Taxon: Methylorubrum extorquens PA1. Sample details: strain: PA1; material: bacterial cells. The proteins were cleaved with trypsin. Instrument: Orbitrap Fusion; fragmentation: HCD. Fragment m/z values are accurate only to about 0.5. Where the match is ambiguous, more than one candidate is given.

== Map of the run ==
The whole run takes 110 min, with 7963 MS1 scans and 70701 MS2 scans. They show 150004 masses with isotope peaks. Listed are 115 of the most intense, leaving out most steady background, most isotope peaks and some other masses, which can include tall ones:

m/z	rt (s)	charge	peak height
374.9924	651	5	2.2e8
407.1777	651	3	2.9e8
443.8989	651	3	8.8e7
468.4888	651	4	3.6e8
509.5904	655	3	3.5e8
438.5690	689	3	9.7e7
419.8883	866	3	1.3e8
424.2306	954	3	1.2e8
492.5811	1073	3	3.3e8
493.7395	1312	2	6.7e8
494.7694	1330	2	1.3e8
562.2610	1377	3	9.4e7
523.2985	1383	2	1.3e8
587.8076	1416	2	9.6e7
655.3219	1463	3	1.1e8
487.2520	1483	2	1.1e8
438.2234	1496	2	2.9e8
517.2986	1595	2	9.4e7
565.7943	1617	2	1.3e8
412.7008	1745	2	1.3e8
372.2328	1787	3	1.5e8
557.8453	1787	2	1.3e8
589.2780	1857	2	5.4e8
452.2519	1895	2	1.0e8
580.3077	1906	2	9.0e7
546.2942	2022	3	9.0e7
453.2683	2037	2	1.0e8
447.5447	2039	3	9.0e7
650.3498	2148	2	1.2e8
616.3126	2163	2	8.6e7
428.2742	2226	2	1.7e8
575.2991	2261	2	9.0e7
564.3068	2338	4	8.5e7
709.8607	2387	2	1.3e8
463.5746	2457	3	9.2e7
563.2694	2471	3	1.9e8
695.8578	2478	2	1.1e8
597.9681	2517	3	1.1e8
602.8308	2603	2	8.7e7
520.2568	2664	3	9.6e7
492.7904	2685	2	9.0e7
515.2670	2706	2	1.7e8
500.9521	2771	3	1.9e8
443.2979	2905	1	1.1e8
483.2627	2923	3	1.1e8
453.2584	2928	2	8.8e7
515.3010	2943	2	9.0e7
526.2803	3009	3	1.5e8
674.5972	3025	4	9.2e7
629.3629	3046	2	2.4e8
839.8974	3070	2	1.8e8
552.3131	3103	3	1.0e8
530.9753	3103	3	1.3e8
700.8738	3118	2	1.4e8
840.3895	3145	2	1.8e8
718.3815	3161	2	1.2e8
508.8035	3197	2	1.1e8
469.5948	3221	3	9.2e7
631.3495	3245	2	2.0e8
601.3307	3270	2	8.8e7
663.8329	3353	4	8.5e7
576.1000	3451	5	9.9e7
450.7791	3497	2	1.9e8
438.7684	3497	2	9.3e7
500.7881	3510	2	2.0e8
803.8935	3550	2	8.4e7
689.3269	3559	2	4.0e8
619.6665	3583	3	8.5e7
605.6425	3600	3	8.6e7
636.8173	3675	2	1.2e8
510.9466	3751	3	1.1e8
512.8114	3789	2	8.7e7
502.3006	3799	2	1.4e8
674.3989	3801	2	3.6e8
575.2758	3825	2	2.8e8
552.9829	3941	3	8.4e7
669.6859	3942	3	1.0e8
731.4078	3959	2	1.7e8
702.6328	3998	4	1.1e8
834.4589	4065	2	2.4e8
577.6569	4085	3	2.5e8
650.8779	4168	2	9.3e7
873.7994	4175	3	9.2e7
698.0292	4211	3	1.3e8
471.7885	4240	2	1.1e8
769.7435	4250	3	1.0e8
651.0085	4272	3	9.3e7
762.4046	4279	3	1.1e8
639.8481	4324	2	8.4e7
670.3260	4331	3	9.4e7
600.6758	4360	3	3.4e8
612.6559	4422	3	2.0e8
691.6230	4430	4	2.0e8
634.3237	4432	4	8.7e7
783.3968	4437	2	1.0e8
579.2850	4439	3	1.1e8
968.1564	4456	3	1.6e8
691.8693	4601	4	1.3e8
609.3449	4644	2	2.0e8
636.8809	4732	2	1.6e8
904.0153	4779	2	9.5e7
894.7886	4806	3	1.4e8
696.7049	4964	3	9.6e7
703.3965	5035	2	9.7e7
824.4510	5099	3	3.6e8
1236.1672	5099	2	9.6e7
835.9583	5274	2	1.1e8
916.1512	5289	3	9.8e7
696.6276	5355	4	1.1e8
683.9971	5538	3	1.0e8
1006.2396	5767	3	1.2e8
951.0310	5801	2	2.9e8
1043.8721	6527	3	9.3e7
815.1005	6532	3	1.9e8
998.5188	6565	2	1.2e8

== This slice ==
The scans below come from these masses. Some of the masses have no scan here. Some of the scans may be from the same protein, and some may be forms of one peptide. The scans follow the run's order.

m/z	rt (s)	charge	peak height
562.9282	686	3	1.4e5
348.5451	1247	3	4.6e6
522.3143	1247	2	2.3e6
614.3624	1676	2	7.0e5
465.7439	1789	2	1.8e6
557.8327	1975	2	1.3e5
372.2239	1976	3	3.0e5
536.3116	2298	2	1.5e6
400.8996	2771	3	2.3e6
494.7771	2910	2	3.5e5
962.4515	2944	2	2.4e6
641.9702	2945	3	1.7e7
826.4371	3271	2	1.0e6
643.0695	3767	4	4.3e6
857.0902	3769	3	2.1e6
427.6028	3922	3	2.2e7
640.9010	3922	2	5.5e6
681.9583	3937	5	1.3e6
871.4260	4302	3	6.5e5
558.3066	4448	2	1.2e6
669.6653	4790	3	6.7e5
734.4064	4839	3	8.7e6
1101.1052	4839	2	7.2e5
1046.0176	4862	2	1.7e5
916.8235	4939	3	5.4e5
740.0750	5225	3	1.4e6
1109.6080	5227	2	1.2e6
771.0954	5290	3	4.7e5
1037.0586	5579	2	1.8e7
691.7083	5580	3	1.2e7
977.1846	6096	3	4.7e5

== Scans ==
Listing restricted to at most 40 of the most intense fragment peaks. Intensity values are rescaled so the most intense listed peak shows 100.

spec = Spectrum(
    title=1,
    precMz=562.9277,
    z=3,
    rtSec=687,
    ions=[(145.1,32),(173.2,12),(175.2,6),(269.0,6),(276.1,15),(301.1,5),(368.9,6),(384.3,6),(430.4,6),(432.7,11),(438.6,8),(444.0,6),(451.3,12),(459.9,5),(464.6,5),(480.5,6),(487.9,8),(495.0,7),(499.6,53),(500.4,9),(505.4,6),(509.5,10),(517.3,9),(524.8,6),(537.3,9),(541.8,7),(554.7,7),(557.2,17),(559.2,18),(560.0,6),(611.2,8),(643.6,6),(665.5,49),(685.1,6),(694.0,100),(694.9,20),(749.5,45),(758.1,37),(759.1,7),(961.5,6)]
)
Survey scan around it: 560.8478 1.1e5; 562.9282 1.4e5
Fragment annotation: 145.1 a2; 173.2 b2; 175.2 y1; 276.1 y2; 301.1 b3; 432.7 y8 2+; 444.0 y12 3+; 505.4 b10 2+; 557.2 precursor-H2O 3+; 559.2 y10 2+; 665.5 y12 2+; 694.0 y13 2+; 758.1 y14 2+; 961.5 y9
Peptide: TAQGPDRPGEDGTETR
Assignment confidence: confident, 99%
From: Penicillin-binding protein, 1A family (Mchl_0719, B7KZB0, Methylorubrum extorquens)

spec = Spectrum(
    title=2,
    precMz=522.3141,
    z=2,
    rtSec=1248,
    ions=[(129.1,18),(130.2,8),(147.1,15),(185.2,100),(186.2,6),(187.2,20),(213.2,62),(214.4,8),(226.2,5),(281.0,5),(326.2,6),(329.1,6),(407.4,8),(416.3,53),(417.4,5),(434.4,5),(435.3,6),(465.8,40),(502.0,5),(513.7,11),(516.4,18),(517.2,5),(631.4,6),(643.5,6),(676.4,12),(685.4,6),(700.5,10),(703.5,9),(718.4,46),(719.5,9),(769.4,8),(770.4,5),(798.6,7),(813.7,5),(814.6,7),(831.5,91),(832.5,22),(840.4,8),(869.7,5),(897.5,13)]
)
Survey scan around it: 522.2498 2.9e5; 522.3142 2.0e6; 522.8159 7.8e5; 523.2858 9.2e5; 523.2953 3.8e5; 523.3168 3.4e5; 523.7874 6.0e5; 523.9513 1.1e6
Fragment annotation: 129.1 y1-H2O; 147.1 y1; 185.2 a2; 213.2 b2; 326.2 b3; 416.3 y7 2+; 465.8 y8 2+; 516.4 y4; 517.2 y4 isotope; 631.4 y5; 700.5 y6-H2O; 718.4 y6; 719.5 y6 isotope; 831.5 y7; 832.5 y7 isotope; 897.5 b8
Peptide: LVLSDRNVK
Assignment confidence: confident, 99%
From: Succinate--CoA ligase [ADP-forming] subunit beta (mtkA, A0A1S1P402, Methylorubrum extorquens)

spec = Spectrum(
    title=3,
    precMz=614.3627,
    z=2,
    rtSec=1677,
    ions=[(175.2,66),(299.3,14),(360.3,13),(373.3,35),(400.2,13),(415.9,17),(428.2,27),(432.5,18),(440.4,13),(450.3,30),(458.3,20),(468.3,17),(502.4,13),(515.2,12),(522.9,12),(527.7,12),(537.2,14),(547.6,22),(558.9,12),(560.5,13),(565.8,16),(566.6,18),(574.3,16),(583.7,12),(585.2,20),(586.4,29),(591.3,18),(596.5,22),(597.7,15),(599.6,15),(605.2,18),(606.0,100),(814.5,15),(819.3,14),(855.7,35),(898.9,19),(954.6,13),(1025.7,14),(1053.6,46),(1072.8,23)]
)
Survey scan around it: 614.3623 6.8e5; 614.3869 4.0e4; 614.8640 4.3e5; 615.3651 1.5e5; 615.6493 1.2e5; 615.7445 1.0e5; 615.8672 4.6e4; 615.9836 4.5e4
Fragment annotation: 175.2 y1; 299.3 a3 or y5-H2O 2+; 373.3 y3; 428.2 b8 2+; 502.4 y4; 605.2 precursor-H2O 2+; 814.5 y7; 954.6 b9; 1053.6 b10
Peptide: RAVSQAIEVVR
Assignment confidence: fairly confident, 95%
From: Protein translocase subunit SecD (secD, A0A1S1P3C0, Methylorubrum extorquens)

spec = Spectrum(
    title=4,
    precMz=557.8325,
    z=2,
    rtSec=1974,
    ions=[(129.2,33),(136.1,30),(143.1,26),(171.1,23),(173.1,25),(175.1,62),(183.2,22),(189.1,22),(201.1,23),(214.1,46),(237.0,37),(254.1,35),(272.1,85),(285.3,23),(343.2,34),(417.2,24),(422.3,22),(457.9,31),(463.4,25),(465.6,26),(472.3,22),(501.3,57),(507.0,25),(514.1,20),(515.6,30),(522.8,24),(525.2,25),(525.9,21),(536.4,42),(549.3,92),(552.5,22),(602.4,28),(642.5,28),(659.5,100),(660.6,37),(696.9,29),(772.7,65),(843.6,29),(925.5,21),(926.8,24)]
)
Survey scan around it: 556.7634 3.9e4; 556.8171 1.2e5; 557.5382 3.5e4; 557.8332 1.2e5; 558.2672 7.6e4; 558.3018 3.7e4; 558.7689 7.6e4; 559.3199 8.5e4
Fragment annotation: 173.1 a2; 175.1 y1; 183.2 b2-H2O; 201.1 b2; 254.1 b3-H2O; 272.1 b3; 285.3 y2-H2O; 343.2 b4; 422.3 y8 2+; 457.9 y9 2+; 501.3 y10 2+; 549.3 precursor-H2O 2+; 602.4 y5; 642.5 b7; 659.5 y6; 660.6 y6 isotope; 772.7 y7; 843.6 y8
Peptide: LSAALGEIGKR
Assignment confidence: confident, 99%
From: DUF1285 domain-containing protein (KEC54_08480, A0AAX3WIZ1, Methylorubrum extorquens)

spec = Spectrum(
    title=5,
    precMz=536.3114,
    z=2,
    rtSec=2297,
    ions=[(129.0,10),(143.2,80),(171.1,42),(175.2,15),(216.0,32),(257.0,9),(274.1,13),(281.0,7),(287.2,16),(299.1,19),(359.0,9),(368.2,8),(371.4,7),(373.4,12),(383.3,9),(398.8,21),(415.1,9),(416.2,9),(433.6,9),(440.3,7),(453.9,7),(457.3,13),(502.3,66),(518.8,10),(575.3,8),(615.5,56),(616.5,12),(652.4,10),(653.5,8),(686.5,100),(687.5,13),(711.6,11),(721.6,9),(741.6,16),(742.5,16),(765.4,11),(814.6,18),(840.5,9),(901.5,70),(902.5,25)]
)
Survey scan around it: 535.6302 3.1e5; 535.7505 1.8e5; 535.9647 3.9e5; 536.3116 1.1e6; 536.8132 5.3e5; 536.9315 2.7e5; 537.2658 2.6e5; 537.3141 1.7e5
Against scan 3, the neutral mass is about 156.10 Da lighter. Recurring here: that scan's y1, y3, y4 and y7.
Fragment annotation: 143.2 a2; 171.1 b2; 175.2 y1; 274.1 y2; 368.2 b4-H2O; 373.4 y3; 440.3 b5-NH3; 457.3 b5; 502.3 y4; 615.5 y5; 616.5 y5 isotope; 686.5 y6; 687.5 y6 isotope; 814.6 y7; 901.5 y8; 902.5 y8 isotope
Peptide: AVSQAIEVVR
Assignment confidence: confident, 99%
From: Protein translocase subunit SecD (secD, A0A1S1P3C0, Methylorubrum extorquens)

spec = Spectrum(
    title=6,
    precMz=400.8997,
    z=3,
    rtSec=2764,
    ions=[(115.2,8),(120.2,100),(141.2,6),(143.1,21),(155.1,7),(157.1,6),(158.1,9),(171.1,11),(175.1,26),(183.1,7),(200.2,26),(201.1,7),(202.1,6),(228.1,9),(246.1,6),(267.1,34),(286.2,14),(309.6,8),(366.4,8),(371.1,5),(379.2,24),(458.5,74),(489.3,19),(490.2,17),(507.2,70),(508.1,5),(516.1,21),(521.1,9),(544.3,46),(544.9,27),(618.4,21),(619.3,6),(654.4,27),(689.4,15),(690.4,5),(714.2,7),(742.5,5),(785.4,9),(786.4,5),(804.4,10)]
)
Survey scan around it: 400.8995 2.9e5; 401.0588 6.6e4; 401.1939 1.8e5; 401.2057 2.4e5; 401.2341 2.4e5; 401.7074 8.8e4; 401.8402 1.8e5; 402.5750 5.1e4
Fragment annotation: 120.2 Imm-F; 143.1 a2; 157.1 y1-H2O; 158.1 y1-NH3; 171.1 b2; 175.1 y1; 200.2 b4 2+; 286.2 b3; 366.4 y6 2+; 458.5 y8 2+; 516.1 y9 2+; 544.3 y10 2+
Peptide: IGDLAGFRPVR
Assignment confidence: confident, 99%
From: Uncharacterized protein (KEC54_11315, A0A2N9ATB1, Methylorubrum extorquens)

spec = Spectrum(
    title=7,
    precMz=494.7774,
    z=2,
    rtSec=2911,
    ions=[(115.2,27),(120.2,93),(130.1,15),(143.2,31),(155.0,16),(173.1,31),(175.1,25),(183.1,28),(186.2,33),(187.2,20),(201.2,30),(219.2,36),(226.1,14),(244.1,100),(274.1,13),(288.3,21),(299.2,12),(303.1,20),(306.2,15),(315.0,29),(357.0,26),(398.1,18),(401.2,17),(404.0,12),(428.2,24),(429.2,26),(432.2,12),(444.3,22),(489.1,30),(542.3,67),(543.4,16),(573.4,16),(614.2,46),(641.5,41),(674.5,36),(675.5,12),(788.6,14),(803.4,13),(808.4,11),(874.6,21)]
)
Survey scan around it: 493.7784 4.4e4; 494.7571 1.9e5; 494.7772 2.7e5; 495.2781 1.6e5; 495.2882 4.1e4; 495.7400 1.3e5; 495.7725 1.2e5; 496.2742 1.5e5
Fragment annotation: 120.2 Imm-F; 130.1 y1-NH3; 173.1 a2; 183.1 b2-H2O; 201.2 b2; 226.1 y2-H2O; 244.1 y2; 357.0 y3; 428.2 y4; 429.2 b4-H2O; 542.3 y5; 543.4 y5 isotope; 614.2 b6-H2O; 641.5 y6; 788.6 y7
Peptide: EAFVNALPK
Assignment confidence: confident, 99%
From: Protein translocase subunit SecD (secD, A0A1S1P3C0, Methylorubrum extorquens)

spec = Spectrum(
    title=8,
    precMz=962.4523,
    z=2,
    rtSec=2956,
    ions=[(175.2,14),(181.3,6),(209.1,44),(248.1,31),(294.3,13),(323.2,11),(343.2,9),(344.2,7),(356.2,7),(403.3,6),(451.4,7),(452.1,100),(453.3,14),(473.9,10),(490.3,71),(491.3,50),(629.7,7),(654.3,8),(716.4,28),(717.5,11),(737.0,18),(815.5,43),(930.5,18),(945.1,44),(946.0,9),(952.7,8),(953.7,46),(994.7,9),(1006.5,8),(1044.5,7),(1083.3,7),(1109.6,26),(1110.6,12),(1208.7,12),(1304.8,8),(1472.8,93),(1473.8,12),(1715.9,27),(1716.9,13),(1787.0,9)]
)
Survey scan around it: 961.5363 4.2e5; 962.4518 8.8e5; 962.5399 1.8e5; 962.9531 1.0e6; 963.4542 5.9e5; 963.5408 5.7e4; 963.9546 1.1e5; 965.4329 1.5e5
Fragment annotation: 175.2 y1; 181.3 a2; 209.1 b2; 248.1 b3-H2O; 323.2 b4; 452.1 b5; 453.3 b5 isotope; 716.4 y8; 717.5 y8 isotope; 737.0 y15 2+; 815.5 y9; 930.5 y10; 953.7 precursor-H2O 2+; 994.7 b10; 1109.6 b11; 1110.6 b11 isotope; 1208.7 b12; 1304.8 y13 or b14-H2O; 1472.8 y15; 1473.8 y15 isotope; 1715.9 y18; 1716.9 y18 isotope; 1787.0 y19
Peptide: HAGGEPANFLDVGGGASPDR
Assignment confidence: confident, 99%
From: Succinate--CoA ligase [ADP-forming] subunit beta (mtkA, A0A1S1P402, Methylorubrum extorquens)

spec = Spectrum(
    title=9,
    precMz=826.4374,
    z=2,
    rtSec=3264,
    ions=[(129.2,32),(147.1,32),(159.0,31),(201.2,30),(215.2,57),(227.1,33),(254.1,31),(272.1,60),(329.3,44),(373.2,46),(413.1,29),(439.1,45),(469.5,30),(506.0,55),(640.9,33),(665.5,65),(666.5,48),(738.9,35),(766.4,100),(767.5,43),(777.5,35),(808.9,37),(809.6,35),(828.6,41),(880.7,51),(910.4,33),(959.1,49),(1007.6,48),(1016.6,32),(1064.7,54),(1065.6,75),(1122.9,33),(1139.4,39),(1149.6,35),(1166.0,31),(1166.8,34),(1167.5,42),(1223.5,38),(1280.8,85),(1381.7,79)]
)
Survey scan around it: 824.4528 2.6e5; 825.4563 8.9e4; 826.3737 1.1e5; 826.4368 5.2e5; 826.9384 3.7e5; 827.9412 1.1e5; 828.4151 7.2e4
Fragment annotation: 129.2 y1-H2O; 147.1 y1; 159.0 b2; 254.1 b3-H2O; 272.1 b3; 373.2 b4; 413.1 b5-NH3; 469.5 b6-H2O; 665.5 y6; 766.4 y7; 767.5 y7 isotope; 1007.6 y9; 1064.7 y10
Peptide: SAITGGTGQITGNFTVK
Assignment confidence: confident, 99%
From: Protein translocase subunit SecD (secD, A0A1S1P3C0, Methylorubrum extorquens)

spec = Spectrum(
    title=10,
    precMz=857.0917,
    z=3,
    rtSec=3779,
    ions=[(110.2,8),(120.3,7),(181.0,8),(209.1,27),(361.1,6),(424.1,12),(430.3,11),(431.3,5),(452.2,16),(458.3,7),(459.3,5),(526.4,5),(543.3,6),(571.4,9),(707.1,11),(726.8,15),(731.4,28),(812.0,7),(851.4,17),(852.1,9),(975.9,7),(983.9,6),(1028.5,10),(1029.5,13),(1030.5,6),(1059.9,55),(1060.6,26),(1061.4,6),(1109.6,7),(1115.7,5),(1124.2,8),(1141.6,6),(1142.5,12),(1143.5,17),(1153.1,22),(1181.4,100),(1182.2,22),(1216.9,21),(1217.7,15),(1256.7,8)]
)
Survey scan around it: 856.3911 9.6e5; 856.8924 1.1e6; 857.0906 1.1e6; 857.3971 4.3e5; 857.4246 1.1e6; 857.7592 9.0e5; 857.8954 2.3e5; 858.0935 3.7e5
Against scan 8, the neutral mass is about 645.36 Da heavier. Shared peaks include scan 8's b2, b5 and b11. Shifted by that mass, divided by the ion's charge: scan 8's y15 2+ to 1059.9 (y21 2+ here).
Fragment annotation: 120.3 Imm-F; 181.0 a2; 209.1 b2; 424.1 a5; 452.2 b5; 707.1 y21 3+; 851.4 precursor-H2O 3+; 975.9 y19 2+; 1029.5 b22-H2O 2+; 1059.9 y21 2+; 1109.6 b11; 1124.2 y22 2+; 1143.5 y23-H2O 2+; 1153.1 y23 2+; 1181.4 y24 2+; 1216.9 y25 2+
Peptide: HAGGEPANFLDVGGGASPDRVATAFR
Assignment confidence: fairly confident, 90%
From: Succinate--CoA ligase [ADP-forming] subunit beta (mtkA, A0A1S1P402, Methylorubrum extorquens)

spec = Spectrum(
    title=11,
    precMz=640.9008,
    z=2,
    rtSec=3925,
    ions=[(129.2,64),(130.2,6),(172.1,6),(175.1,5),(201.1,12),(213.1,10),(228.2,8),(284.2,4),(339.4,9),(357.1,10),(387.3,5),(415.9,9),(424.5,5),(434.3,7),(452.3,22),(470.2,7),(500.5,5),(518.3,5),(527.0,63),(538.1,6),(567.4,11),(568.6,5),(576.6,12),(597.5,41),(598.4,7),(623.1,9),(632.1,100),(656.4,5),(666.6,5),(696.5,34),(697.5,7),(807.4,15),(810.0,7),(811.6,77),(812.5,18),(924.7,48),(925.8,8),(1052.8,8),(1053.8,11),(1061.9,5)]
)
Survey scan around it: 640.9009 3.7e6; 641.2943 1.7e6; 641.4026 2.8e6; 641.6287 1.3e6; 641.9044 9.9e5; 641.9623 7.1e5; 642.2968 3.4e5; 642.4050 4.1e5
Fragment annotation: 175.1 y1; 201.1 a2; 339.4 b3-H2O; 357.1 b3; 387.3 y3; 452.3 b4-H2O; 500.5 y4; 527.0 y9 2+; 567.4 b5-H2O; 576.6 y10 2+; 597.5 y5; 598.4 y5 isotope; 632.1 precursor-H2O 2+; 656.4 a6; 666.6 b6-H2O; 696.5 y6; 697.5 y6 isotope; 811.6 y7; 812.5 y7 isotope; 924.7 y8; 925.8 y8 isotope; 1052.8 y9
Peptide: EVKIDVPLIVR
Assignment confidence: confident, 99%
From: Succinate--CoA ligase [ADP-forming] subunit beta (mtkA, A0A1S1P402, Methylorubrum extorquens)

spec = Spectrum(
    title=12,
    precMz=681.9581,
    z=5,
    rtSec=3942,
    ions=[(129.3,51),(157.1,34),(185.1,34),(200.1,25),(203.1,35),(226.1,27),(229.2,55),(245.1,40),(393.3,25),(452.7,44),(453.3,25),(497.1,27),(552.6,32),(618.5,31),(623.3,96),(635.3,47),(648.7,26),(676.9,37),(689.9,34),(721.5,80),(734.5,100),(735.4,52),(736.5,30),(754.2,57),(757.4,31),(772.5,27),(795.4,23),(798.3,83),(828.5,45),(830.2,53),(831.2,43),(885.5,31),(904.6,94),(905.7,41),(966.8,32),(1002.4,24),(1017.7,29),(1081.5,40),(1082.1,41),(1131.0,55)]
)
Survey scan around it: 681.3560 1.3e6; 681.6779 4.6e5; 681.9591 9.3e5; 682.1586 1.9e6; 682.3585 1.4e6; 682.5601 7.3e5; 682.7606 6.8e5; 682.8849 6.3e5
Fragment annotation: 552.6 y10 2+; 623.3 b14 2+; 635.3 b8; 734.5 b9; 735.4 b9 isotope; 754.2 y21 3+; 830.2 y23 3+; 904.6 y8; 905.7 y8 isotope; 966.8 y17 2+; 1002.4 y18 2+ or b21 2+; 1081.5 y20 2+; 1131.0 y21 2+
Peptide: SGAGHPGAVPSPMVGTAYLRPSPDAKPFIEIGTK
Assignment confidence: fairly confident, 90%
From: Biotin carboxyl carrier protein of acetyl-CoA carboxylase (accB, A0AAX3WHY1, Methylorubrum extorquens)

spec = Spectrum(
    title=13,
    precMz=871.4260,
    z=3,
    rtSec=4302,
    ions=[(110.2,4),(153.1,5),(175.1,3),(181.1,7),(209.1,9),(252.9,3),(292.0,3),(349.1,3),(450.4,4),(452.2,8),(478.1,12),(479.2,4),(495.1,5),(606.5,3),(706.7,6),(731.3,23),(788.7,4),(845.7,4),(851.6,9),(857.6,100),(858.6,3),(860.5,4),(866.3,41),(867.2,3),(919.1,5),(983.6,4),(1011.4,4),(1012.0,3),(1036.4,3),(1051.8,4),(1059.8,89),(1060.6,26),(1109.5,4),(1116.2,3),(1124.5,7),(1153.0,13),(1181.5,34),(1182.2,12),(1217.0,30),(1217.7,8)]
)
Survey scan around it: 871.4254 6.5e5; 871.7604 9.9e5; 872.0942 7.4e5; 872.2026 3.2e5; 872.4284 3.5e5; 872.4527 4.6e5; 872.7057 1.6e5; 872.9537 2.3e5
Fragment annotation: 110.2 Imm-H; 153.1 a1; 175.1 y1; 181.1 b1; 495.1 b5; 731.3 y15 2+; 788.7 y16 2+; 1011.4 y20 2+; 1059.8 y21 2+; 1153.0 y23 2+; 1181.5 y24 2+; 1217.0 y25 2+
Peptide: [Carbamyl]-HAGGEPANFLDVGGGASPDRVATAFR
Assignment confidence: doubtful, 35%
From: Succinate--CoA ligase [ADP-forming] subunit beta (mtkA, A0A1S1P402, Methylorubrum extorquens), if the peptide is right

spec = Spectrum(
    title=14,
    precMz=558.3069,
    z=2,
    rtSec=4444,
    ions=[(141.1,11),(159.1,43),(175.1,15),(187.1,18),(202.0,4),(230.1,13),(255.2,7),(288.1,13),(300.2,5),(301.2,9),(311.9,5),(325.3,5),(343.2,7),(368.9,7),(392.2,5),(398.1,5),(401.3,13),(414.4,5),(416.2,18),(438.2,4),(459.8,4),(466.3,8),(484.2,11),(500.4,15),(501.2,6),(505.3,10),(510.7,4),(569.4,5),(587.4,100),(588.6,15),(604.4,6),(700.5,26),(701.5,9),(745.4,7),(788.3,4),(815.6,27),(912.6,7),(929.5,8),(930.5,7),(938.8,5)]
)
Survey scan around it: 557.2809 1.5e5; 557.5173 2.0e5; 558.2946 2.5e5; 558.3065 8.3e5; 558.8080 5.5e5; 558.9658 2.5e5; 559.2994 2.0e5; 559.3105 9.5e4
Fragment annotation: 159.1 a2; 175.1 y1; 187.1 b2; 288.1 y2; 301.2 b3; 398.1 b4-H2O; 401.3 y3; 416.2 b4; 500.4 y4; 501.2 y4 isotope; 569.4 y5-H2O; 587.4 y5; 588.6 y5 isotope; 700.5 y6; 701.5 y6 isotope; 815.6 y7; 912.6 y8-NH3; 929.5 y8
Peptide: DANDLSVLLR
Assignment confidence: confident, 99%
From: Protein translocase subunit SecD (secD, A0A1S1P3C0, Methylorubrum extorquens)

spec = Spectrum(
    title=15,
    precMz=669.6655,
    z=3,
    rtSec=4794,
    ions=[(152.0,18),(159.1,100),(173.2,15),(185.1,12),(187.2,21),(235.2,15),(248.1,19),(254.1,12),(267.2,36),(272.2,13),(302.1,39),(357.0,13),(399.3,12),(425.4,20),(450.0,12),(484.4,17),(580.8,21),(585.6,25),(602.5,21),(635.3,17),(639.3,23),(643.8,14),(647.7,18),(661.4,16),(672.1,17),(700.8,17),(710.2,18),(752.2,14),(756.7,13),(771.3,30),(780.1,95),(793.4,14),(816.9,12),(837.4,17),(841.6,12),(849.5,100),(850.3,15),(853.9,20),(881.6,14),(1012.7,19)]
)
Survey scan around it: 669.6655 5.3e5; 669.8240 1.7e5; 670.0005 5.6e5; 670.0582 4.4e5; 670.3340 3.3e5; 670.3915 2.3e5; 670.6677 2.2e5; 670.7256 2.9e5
Fragment annotation: nothing assigned
Peptide: no peptide assigned

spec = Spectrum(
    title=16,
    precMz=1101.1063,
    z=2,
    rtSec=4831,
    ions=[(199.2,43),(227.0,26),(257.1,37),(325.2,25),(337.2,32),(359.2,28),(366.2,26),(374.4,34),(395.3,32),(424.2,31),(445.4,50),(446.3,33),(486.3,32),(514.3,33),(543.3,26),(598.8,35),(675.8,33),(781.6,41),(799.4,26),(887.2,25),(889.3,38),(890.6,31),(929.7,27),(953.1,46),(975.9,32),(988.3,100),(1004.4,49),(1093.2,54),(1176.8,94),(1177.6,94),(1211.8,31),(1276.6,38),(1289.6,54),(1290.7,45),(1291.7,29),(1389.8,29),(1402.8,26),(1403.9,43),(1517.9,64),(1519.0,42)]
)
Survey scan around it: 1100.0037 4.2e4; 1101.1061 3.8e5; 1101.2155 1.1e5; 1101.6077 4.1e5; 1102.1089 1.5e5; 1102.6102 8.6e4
Fragment annotation: 199.2 a2; 227.0 b2; 374.4 y3; 445.4 y4; 486.3 a5; 514.3 b5; 543.3 a6; 781.6 b8-H2O; 799.4 b8; 889.3 y8; 988.3 y19 2+; 1004.4 y9; 1176.8 y11; 1289.6 y12; 1290.7 y12 isotope; 1402.8 y13; 1517.9 y14; 1519.0 y14 isotope
Peptide: ILAESGLDLITADTLTEAARK
Assignment confidence: confident, 99%
From: Succinate--CoA ligase [ADP-forming] subunit beta (mtkA, A0A1S1P402, Methylorubrum extorquens)

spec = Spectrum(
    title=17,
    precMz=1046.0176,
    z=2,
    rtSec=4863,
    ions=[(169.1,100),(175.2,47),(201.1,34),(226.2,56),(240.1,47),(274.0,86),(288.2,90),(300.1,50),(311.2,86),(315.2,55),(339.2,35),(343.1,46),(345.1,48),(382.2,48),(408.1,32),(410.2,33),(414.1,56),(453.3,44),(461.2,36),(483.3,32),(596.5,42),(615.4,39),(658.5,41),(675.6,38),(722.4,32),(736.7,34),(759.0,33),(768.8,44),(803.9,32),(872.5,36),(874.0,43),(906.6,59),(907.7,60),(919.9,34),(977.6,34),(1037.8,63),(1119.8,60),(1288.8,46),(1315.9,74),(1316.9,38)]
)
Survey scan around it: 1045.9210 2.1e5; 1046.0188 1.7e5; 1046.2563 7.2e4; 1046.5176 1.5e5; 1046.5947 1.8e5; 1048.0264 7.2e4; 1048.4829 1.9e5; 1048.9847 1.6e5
Fragment annotation: 175.2 y1 or b1; 274.0 b2; 288.2 y2; 345.1 b3; 759.0 y13 2+; 874.0 y15 2+; 1288.8 y11
Peptide: [Carbamyl]-MVAETDLTEIEVEKGDLR
Assignment confidence: doubtful, 30%
From: Biotin carboxyl carrier protein of acetyl-CoA carboxylase (accB, A0AAX3WHY1, Methylorubrum extorquens), if the peptide is right

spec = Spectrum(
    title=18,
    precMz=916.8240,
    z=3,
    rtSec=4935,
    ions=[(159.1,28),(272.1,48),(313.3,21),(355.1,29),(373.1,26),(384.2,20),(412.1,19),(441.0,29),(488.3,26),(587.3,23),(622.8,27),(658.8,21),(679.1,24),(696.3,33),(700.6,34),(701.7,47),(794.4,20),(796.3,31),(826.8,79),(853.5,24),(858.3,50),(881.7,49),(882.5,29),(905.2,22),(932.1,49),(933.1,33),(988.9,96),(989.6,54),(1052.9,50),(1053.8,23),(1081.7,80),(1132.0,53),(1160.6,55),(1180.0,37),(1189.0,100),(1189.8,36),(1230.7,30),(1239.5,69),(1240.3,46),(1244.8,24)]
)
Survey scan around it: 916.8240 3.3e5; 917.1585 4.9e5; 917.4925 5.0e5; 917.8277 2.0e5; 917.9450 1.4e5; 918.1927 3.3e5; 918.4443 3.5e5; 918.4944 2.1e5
Against scan 9, the neutral mass is about 1096.59 Da heavier. The peaks in common include scan 9's b2, b3 and b4.
Fragment annotation: 159.1 b2; 272.1 b3; 355.1 b4-H2O; 373.1 b4; 384.2 y3-NH3; 412.1 b5-H2O; 587.3 y5; 622.8 y11 2+; 700.6 y6; 796.3 y14 2+; 826.8 y24 3+; 881.7 y16 2+; 932.1 y17 2+; 988.9 y18 2+; 1052.9 y19 2+; 1132.0 y21 2+; 1189.0 y23 2+; 1239.5 y24 2+
Peptide: SAITGGTGQITGNFTVKDANDLSVLLR
Assignment confidence: confident, 99%
From: Protein translocase subunit SecD (secD, A0A1S1P3C0, Methylorubrum extorquens)

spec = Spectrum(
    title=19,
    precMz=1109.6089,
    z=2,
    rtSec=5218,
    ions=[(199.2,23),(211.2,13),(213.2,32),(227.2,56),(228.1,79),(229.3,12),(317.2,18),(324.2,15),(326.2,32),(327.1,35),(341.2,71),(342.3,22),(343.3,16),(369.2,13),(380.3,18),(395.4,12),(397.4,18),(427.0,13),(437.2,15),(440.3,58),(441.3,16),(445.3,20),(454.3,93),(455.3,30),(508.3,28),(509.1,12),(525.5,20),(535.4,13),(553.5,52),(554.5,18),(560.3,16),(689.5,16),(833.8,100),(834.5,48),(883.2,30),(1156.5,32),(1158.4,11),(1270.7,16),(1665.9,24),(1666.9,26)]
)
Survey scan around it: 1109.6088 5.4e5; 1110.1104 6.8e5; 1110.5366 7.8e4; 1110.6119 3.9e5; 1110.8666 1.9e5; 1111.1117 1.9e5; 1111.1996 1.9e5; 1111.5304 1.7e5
Fragment annotation: 199.2 a2; 227.2 b2; 317.2 y3; 326.2 b3; 437.2 b4-NH3; 445.3 y4; 454.3 b4; 455.3 b4 isotope; 525.5 a5; 535.4 b5-H2O; 553.5 b5; 554.5 b5 isotope; 560.3 y5; 689.5 b7-H2O or y6; 833.8 y15 2+; 883.2 y16 2+; 1156.5 y10; 1270.7 y11; 1665.9 y15; 1666.9 y15 isotope
Peptide: ILVQVPGLQNPQELEDQLGK
Assignment confidence: confident, 99%
From: Protein translocase subunit SecD (secD, A0A1S1P3C0, Methylorubrum extorquens)

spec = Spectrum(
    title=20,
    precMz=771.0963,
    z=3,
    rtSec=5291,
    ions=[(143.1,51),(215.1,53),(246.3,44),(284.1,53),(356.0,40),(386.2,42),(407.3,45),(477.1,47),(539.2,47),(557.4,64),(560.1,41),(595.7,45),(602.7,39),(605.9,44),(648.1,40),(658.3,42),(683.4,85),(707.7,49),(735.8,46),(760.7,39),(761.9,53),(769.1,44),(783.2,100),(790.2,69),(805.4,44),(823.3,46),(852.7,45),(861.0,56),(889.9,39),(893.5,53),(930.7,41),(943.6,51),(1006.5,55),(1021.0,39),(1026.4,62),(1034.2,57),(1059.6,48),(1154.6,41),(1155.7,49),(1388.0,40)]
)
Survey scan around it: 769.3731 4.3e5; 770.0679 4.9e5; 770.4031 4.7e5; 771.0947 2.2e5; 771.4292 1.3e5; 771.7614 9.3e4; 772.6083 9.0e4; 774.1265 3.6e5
Fragment annotation: nothing assigned
Peptide: no peptide assigned

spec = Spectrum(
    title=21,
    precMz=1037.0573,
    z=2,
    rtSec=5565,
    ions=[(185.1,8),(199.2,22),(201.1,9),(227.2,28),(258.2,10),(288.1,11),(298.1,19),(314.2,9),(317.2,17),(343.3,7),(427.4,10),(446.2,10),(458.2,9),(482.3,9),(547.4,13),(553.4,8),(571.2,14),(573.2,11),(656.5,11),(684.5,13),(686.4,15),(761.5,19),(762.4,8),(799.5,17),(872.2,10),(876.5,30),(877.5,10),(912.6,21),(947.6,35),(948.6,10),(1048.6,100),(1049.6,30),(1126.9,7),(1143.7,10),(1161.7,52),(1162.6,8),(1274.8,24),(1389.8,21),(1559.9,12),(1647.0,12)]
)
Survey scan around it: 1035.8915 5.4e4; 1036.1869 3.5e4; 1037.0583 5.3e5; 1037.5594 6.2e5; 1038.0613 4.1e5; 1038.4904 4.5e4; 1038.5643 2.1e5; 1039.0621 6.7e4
Against scan 16, this peptide measures about 128.10 Da lighter. Shared peaks include that scan's b2 and b8. Shifted by that mass: that scan's y4 to 317.2 (y3 here), y8 to 761.5 (y7 here), y9 to 876.5 (y8 here), y11 to 1048.6 (y10 here), y12 to 1161.7 (y11 here).
Fragment annotation: 199.2 a2; 227.2 b2; 317.2 y3; 427.4 b4; 446.2 y4; 547.4 y5; 553.4 b6-H2O; 571.2 b6; 656.5 a7; 684.5 b7; 686.4 y13-H2O 2+; 761.5 y7; 762.4 y7 isotope; 799.5 b8; 876.5 y8; 877.5 y8 isotope; 912.6 b9; 947.6 y9; 948.6 y9 isotope; 1048.6 y10; 1049.6 y10 isotope; 1126.9 b11; 1143.7 y11-H2O; 1161.7 y11; 1162.6 y11 isotope; 1274.8 y12; 1389.8 y13; 1559.9 y15; 1647.0 y16
Peptide: ILAESGLDLITADTLTEAAR
Assignment confidence: confident, 99%
From: Succinate--CoA ligase [ADP-forming] subunit beta (mtkA, A0A1S1P402, Methylorubrum extorquens)

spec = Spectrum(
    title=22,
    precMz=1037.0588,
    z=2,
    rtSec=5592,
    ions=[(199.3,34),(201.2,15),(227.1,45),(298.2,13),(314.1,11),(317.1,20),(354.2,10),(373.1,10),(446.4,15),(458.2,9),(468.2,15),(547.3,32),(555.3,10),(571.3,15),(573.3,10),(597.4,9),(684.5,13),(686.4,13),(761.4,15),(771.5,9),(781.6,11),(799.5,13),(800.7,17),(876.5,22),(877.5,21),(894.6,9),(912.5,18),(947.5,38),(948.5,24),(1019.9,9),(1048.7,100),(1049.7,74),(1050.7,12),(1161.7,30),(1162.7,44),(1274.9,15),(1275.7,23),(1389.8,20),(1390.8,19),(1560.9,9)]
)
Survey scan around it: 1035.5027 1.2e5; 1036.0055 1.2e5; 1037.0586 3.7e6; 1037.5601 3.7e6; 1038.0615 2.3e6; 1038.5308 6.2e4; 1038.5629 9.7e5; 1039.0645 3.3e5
Same precursor as scan 21 and at about the same time. Recurring here: that scan's y5, y7, y8, y9, y10, y11, y12 and y13.
Fragment annotation: 199.3 a2; 227.1 b2; 298.2 b3; 317.1 y3; 446.4 y4; 547.3 y5; 571.3 b6; 684.5 b7; 686.4 y13-H2O 2+; 761.4 y7; 771.5 a8; 781.6 b8-H2O; 799.5 b8; 876.5 y8; 894.6 b9-H2O; 912.5 b9; 947.5 y9; 948.5 y9 isotope; 1048.7 y10; 1049.7 y10 isotope; 1161.7 y11; 1274.9 y12; 1389.8 y13; 1390.8 y13 isotope
Peptide: ILAESGLDLITADTLTEAAR
Assignment confidence: confident, 99%
From: Succinate--CoA ligase [ADP-forming] subunit beta (mtkA, A0A1S1P402, Methylorubrum extorquens)

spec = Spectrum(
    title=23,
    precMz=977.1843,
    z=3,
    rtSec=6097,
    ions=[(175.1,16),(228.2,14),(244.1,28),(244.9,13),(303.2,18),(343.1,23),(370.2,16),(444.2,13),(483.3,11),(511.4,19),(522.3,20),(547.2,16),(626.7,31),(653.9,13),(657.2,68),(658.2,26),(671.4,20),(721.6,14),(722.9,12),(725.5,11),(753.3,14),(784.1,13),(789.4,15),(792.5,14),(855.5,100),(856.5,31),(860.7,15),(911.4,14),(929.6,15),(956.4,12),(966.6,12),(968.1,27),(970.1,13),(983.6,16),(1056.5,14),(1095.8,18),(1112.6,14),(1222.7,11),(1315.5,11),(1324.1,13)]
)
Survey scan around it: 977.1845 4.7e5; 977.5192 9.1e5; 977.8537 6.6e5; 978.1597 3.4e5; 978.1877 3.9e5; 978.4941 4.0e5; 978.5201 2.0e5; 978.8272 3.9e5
Fragment annotation: 175.1 y1; 244.1 b2; 303.2 y2; 343.1 b3; 444.2 b4; 626.7 b11 2+; 657.2 y5; 658.2 y5 isotope; 671.4 b6; 725.5 b13 2+; 855.5 y7; 856.5 y7 isotope; 860.7 b16 2+; 911.4 b8-NH3; 983.6 y8
Peptide: DQVTNLEQPILVVAQAVQQPTPQEQR
Assignment confidence: fairly confident, 90%
From: Uncharacterized protein (KEC54_11315, A0A2N9ATB1, Methylorubrum extorquens)

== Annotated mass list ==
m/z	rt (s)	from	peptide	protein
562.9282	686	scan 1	TAQGPDRPGEDGTETR	Penicillin-binding protein, 1A family (B7KZB0)
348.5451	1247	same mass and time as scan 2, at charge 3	LVLSDRNVK	mtkA
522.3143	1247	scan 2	LVLSDRNVK	mtkA
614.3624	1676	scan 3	RAVSQAIEVVR	secD
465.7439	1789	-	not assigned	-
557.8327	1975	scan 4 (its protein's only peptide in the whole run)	LSAALGEIGKR	DUF1285 domain-containing protein (A0AAX3WIZ1) (rests on one peptide)
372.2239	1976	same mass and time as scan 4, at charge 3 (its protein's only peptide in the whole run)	LSAALGEIGKR	DUF1285 domain-containing protein (A0AAX3WIZ1) (rests on one peptide)
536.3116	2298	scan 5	AVSQAIEVVR	secD
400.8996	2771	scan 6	IGDLAGFRPVR	Uncharacterized protein (A0A2N9ATB1)
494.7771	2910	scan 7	EAFVNALPK	secD
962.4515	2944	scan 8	HAGGEPANFLDVGGGASPDR	mtkA
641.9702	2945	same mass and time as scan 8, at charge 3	HAGGEPANFLDVGGGASPDR	mtkA
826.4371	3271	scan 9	SAITGGTGQITGNFTVK	secD
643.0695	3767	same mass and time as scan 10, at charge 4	HAGGEPANFLDVGGGASPDRVATAFR	mtkA
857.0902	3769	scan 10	HAGGEPANFLDVGGGASPDRVATAFR	mtkA
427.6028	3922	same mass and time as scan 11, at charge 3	EVKIDVPLIVR	mtkA
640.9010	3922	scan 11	EVKIDVPLIVR	mtkA
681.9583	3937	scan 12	SGAGHPGAVPSPMVGTAYLRPSPDAKPFIEIGTK	accB
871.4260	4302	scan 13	[Carbamyl]-HAGGEPANFLDVGGGASPDRVATAFR (only a guess)	mtkA, if the peptide is right
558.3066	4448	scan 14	DANDLSVLLR	secD
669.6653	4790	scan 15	not assigned	-
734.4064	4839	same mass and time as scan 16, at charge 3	ILAESGLDLITADTLTEAARK	mtkA
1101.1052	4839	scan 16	ILAESGLDLITADTLTEAARK	mtkA
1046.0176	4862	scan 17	[Carbamyl]-MVAETDLTEIEVEKGDLR (only a guess)	accB, if the peptide is right
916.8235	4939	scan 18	SAITGGTGQITGNFTVKDANDLSVLLR	secD
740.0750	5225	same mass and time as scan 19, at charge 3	ILVQVPGLQNPQELEDQLGK	secD
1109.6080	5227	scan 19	ILVQVPGLQNPQELEDQLGK	secD
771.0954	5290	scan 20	not assigned	-
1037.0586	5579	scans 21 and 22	ILAESGLDLITADTLTEAAR	mtkA
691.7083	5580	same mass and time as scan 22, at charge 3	ILAESGLDLITADTLTEAAR	mtkA
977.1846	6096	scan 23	DQVTNLEQPILVVAQAVQQPTPQEQR	Uncharacterized protein (A0A2N9ATB1)

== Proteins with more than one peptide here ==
- Scans 2, 8, 10, 11, 16, 21 and 22: 6 peptides of Succinate--CoA ligase [ADP-forming] subunit beta (mtkA, A0A1S1P402, Methylorubrum extorquens). These scans cover residues 278-312, 338-348 and 360-380 of its 390 residues. Scan 13 may belong here too.
- Scans 3, 5, 7, 9, 14, 18 and 19: 7 peptides of Protein translocase subunit SecD (secD, A0A1S1P3C0, Methylorubrum extorquens). These scans cover residues 34-42, 168-178, 199-218 and 317-343 of its 532 residues.
- Scans 6 and 23: 2 peptides of Uncharacterized protein (KEC54_11315, A0A2N9ATB1, Methylorubrum extorquens). These scans cover residues 187-197 and 212-237 of its 327 residues.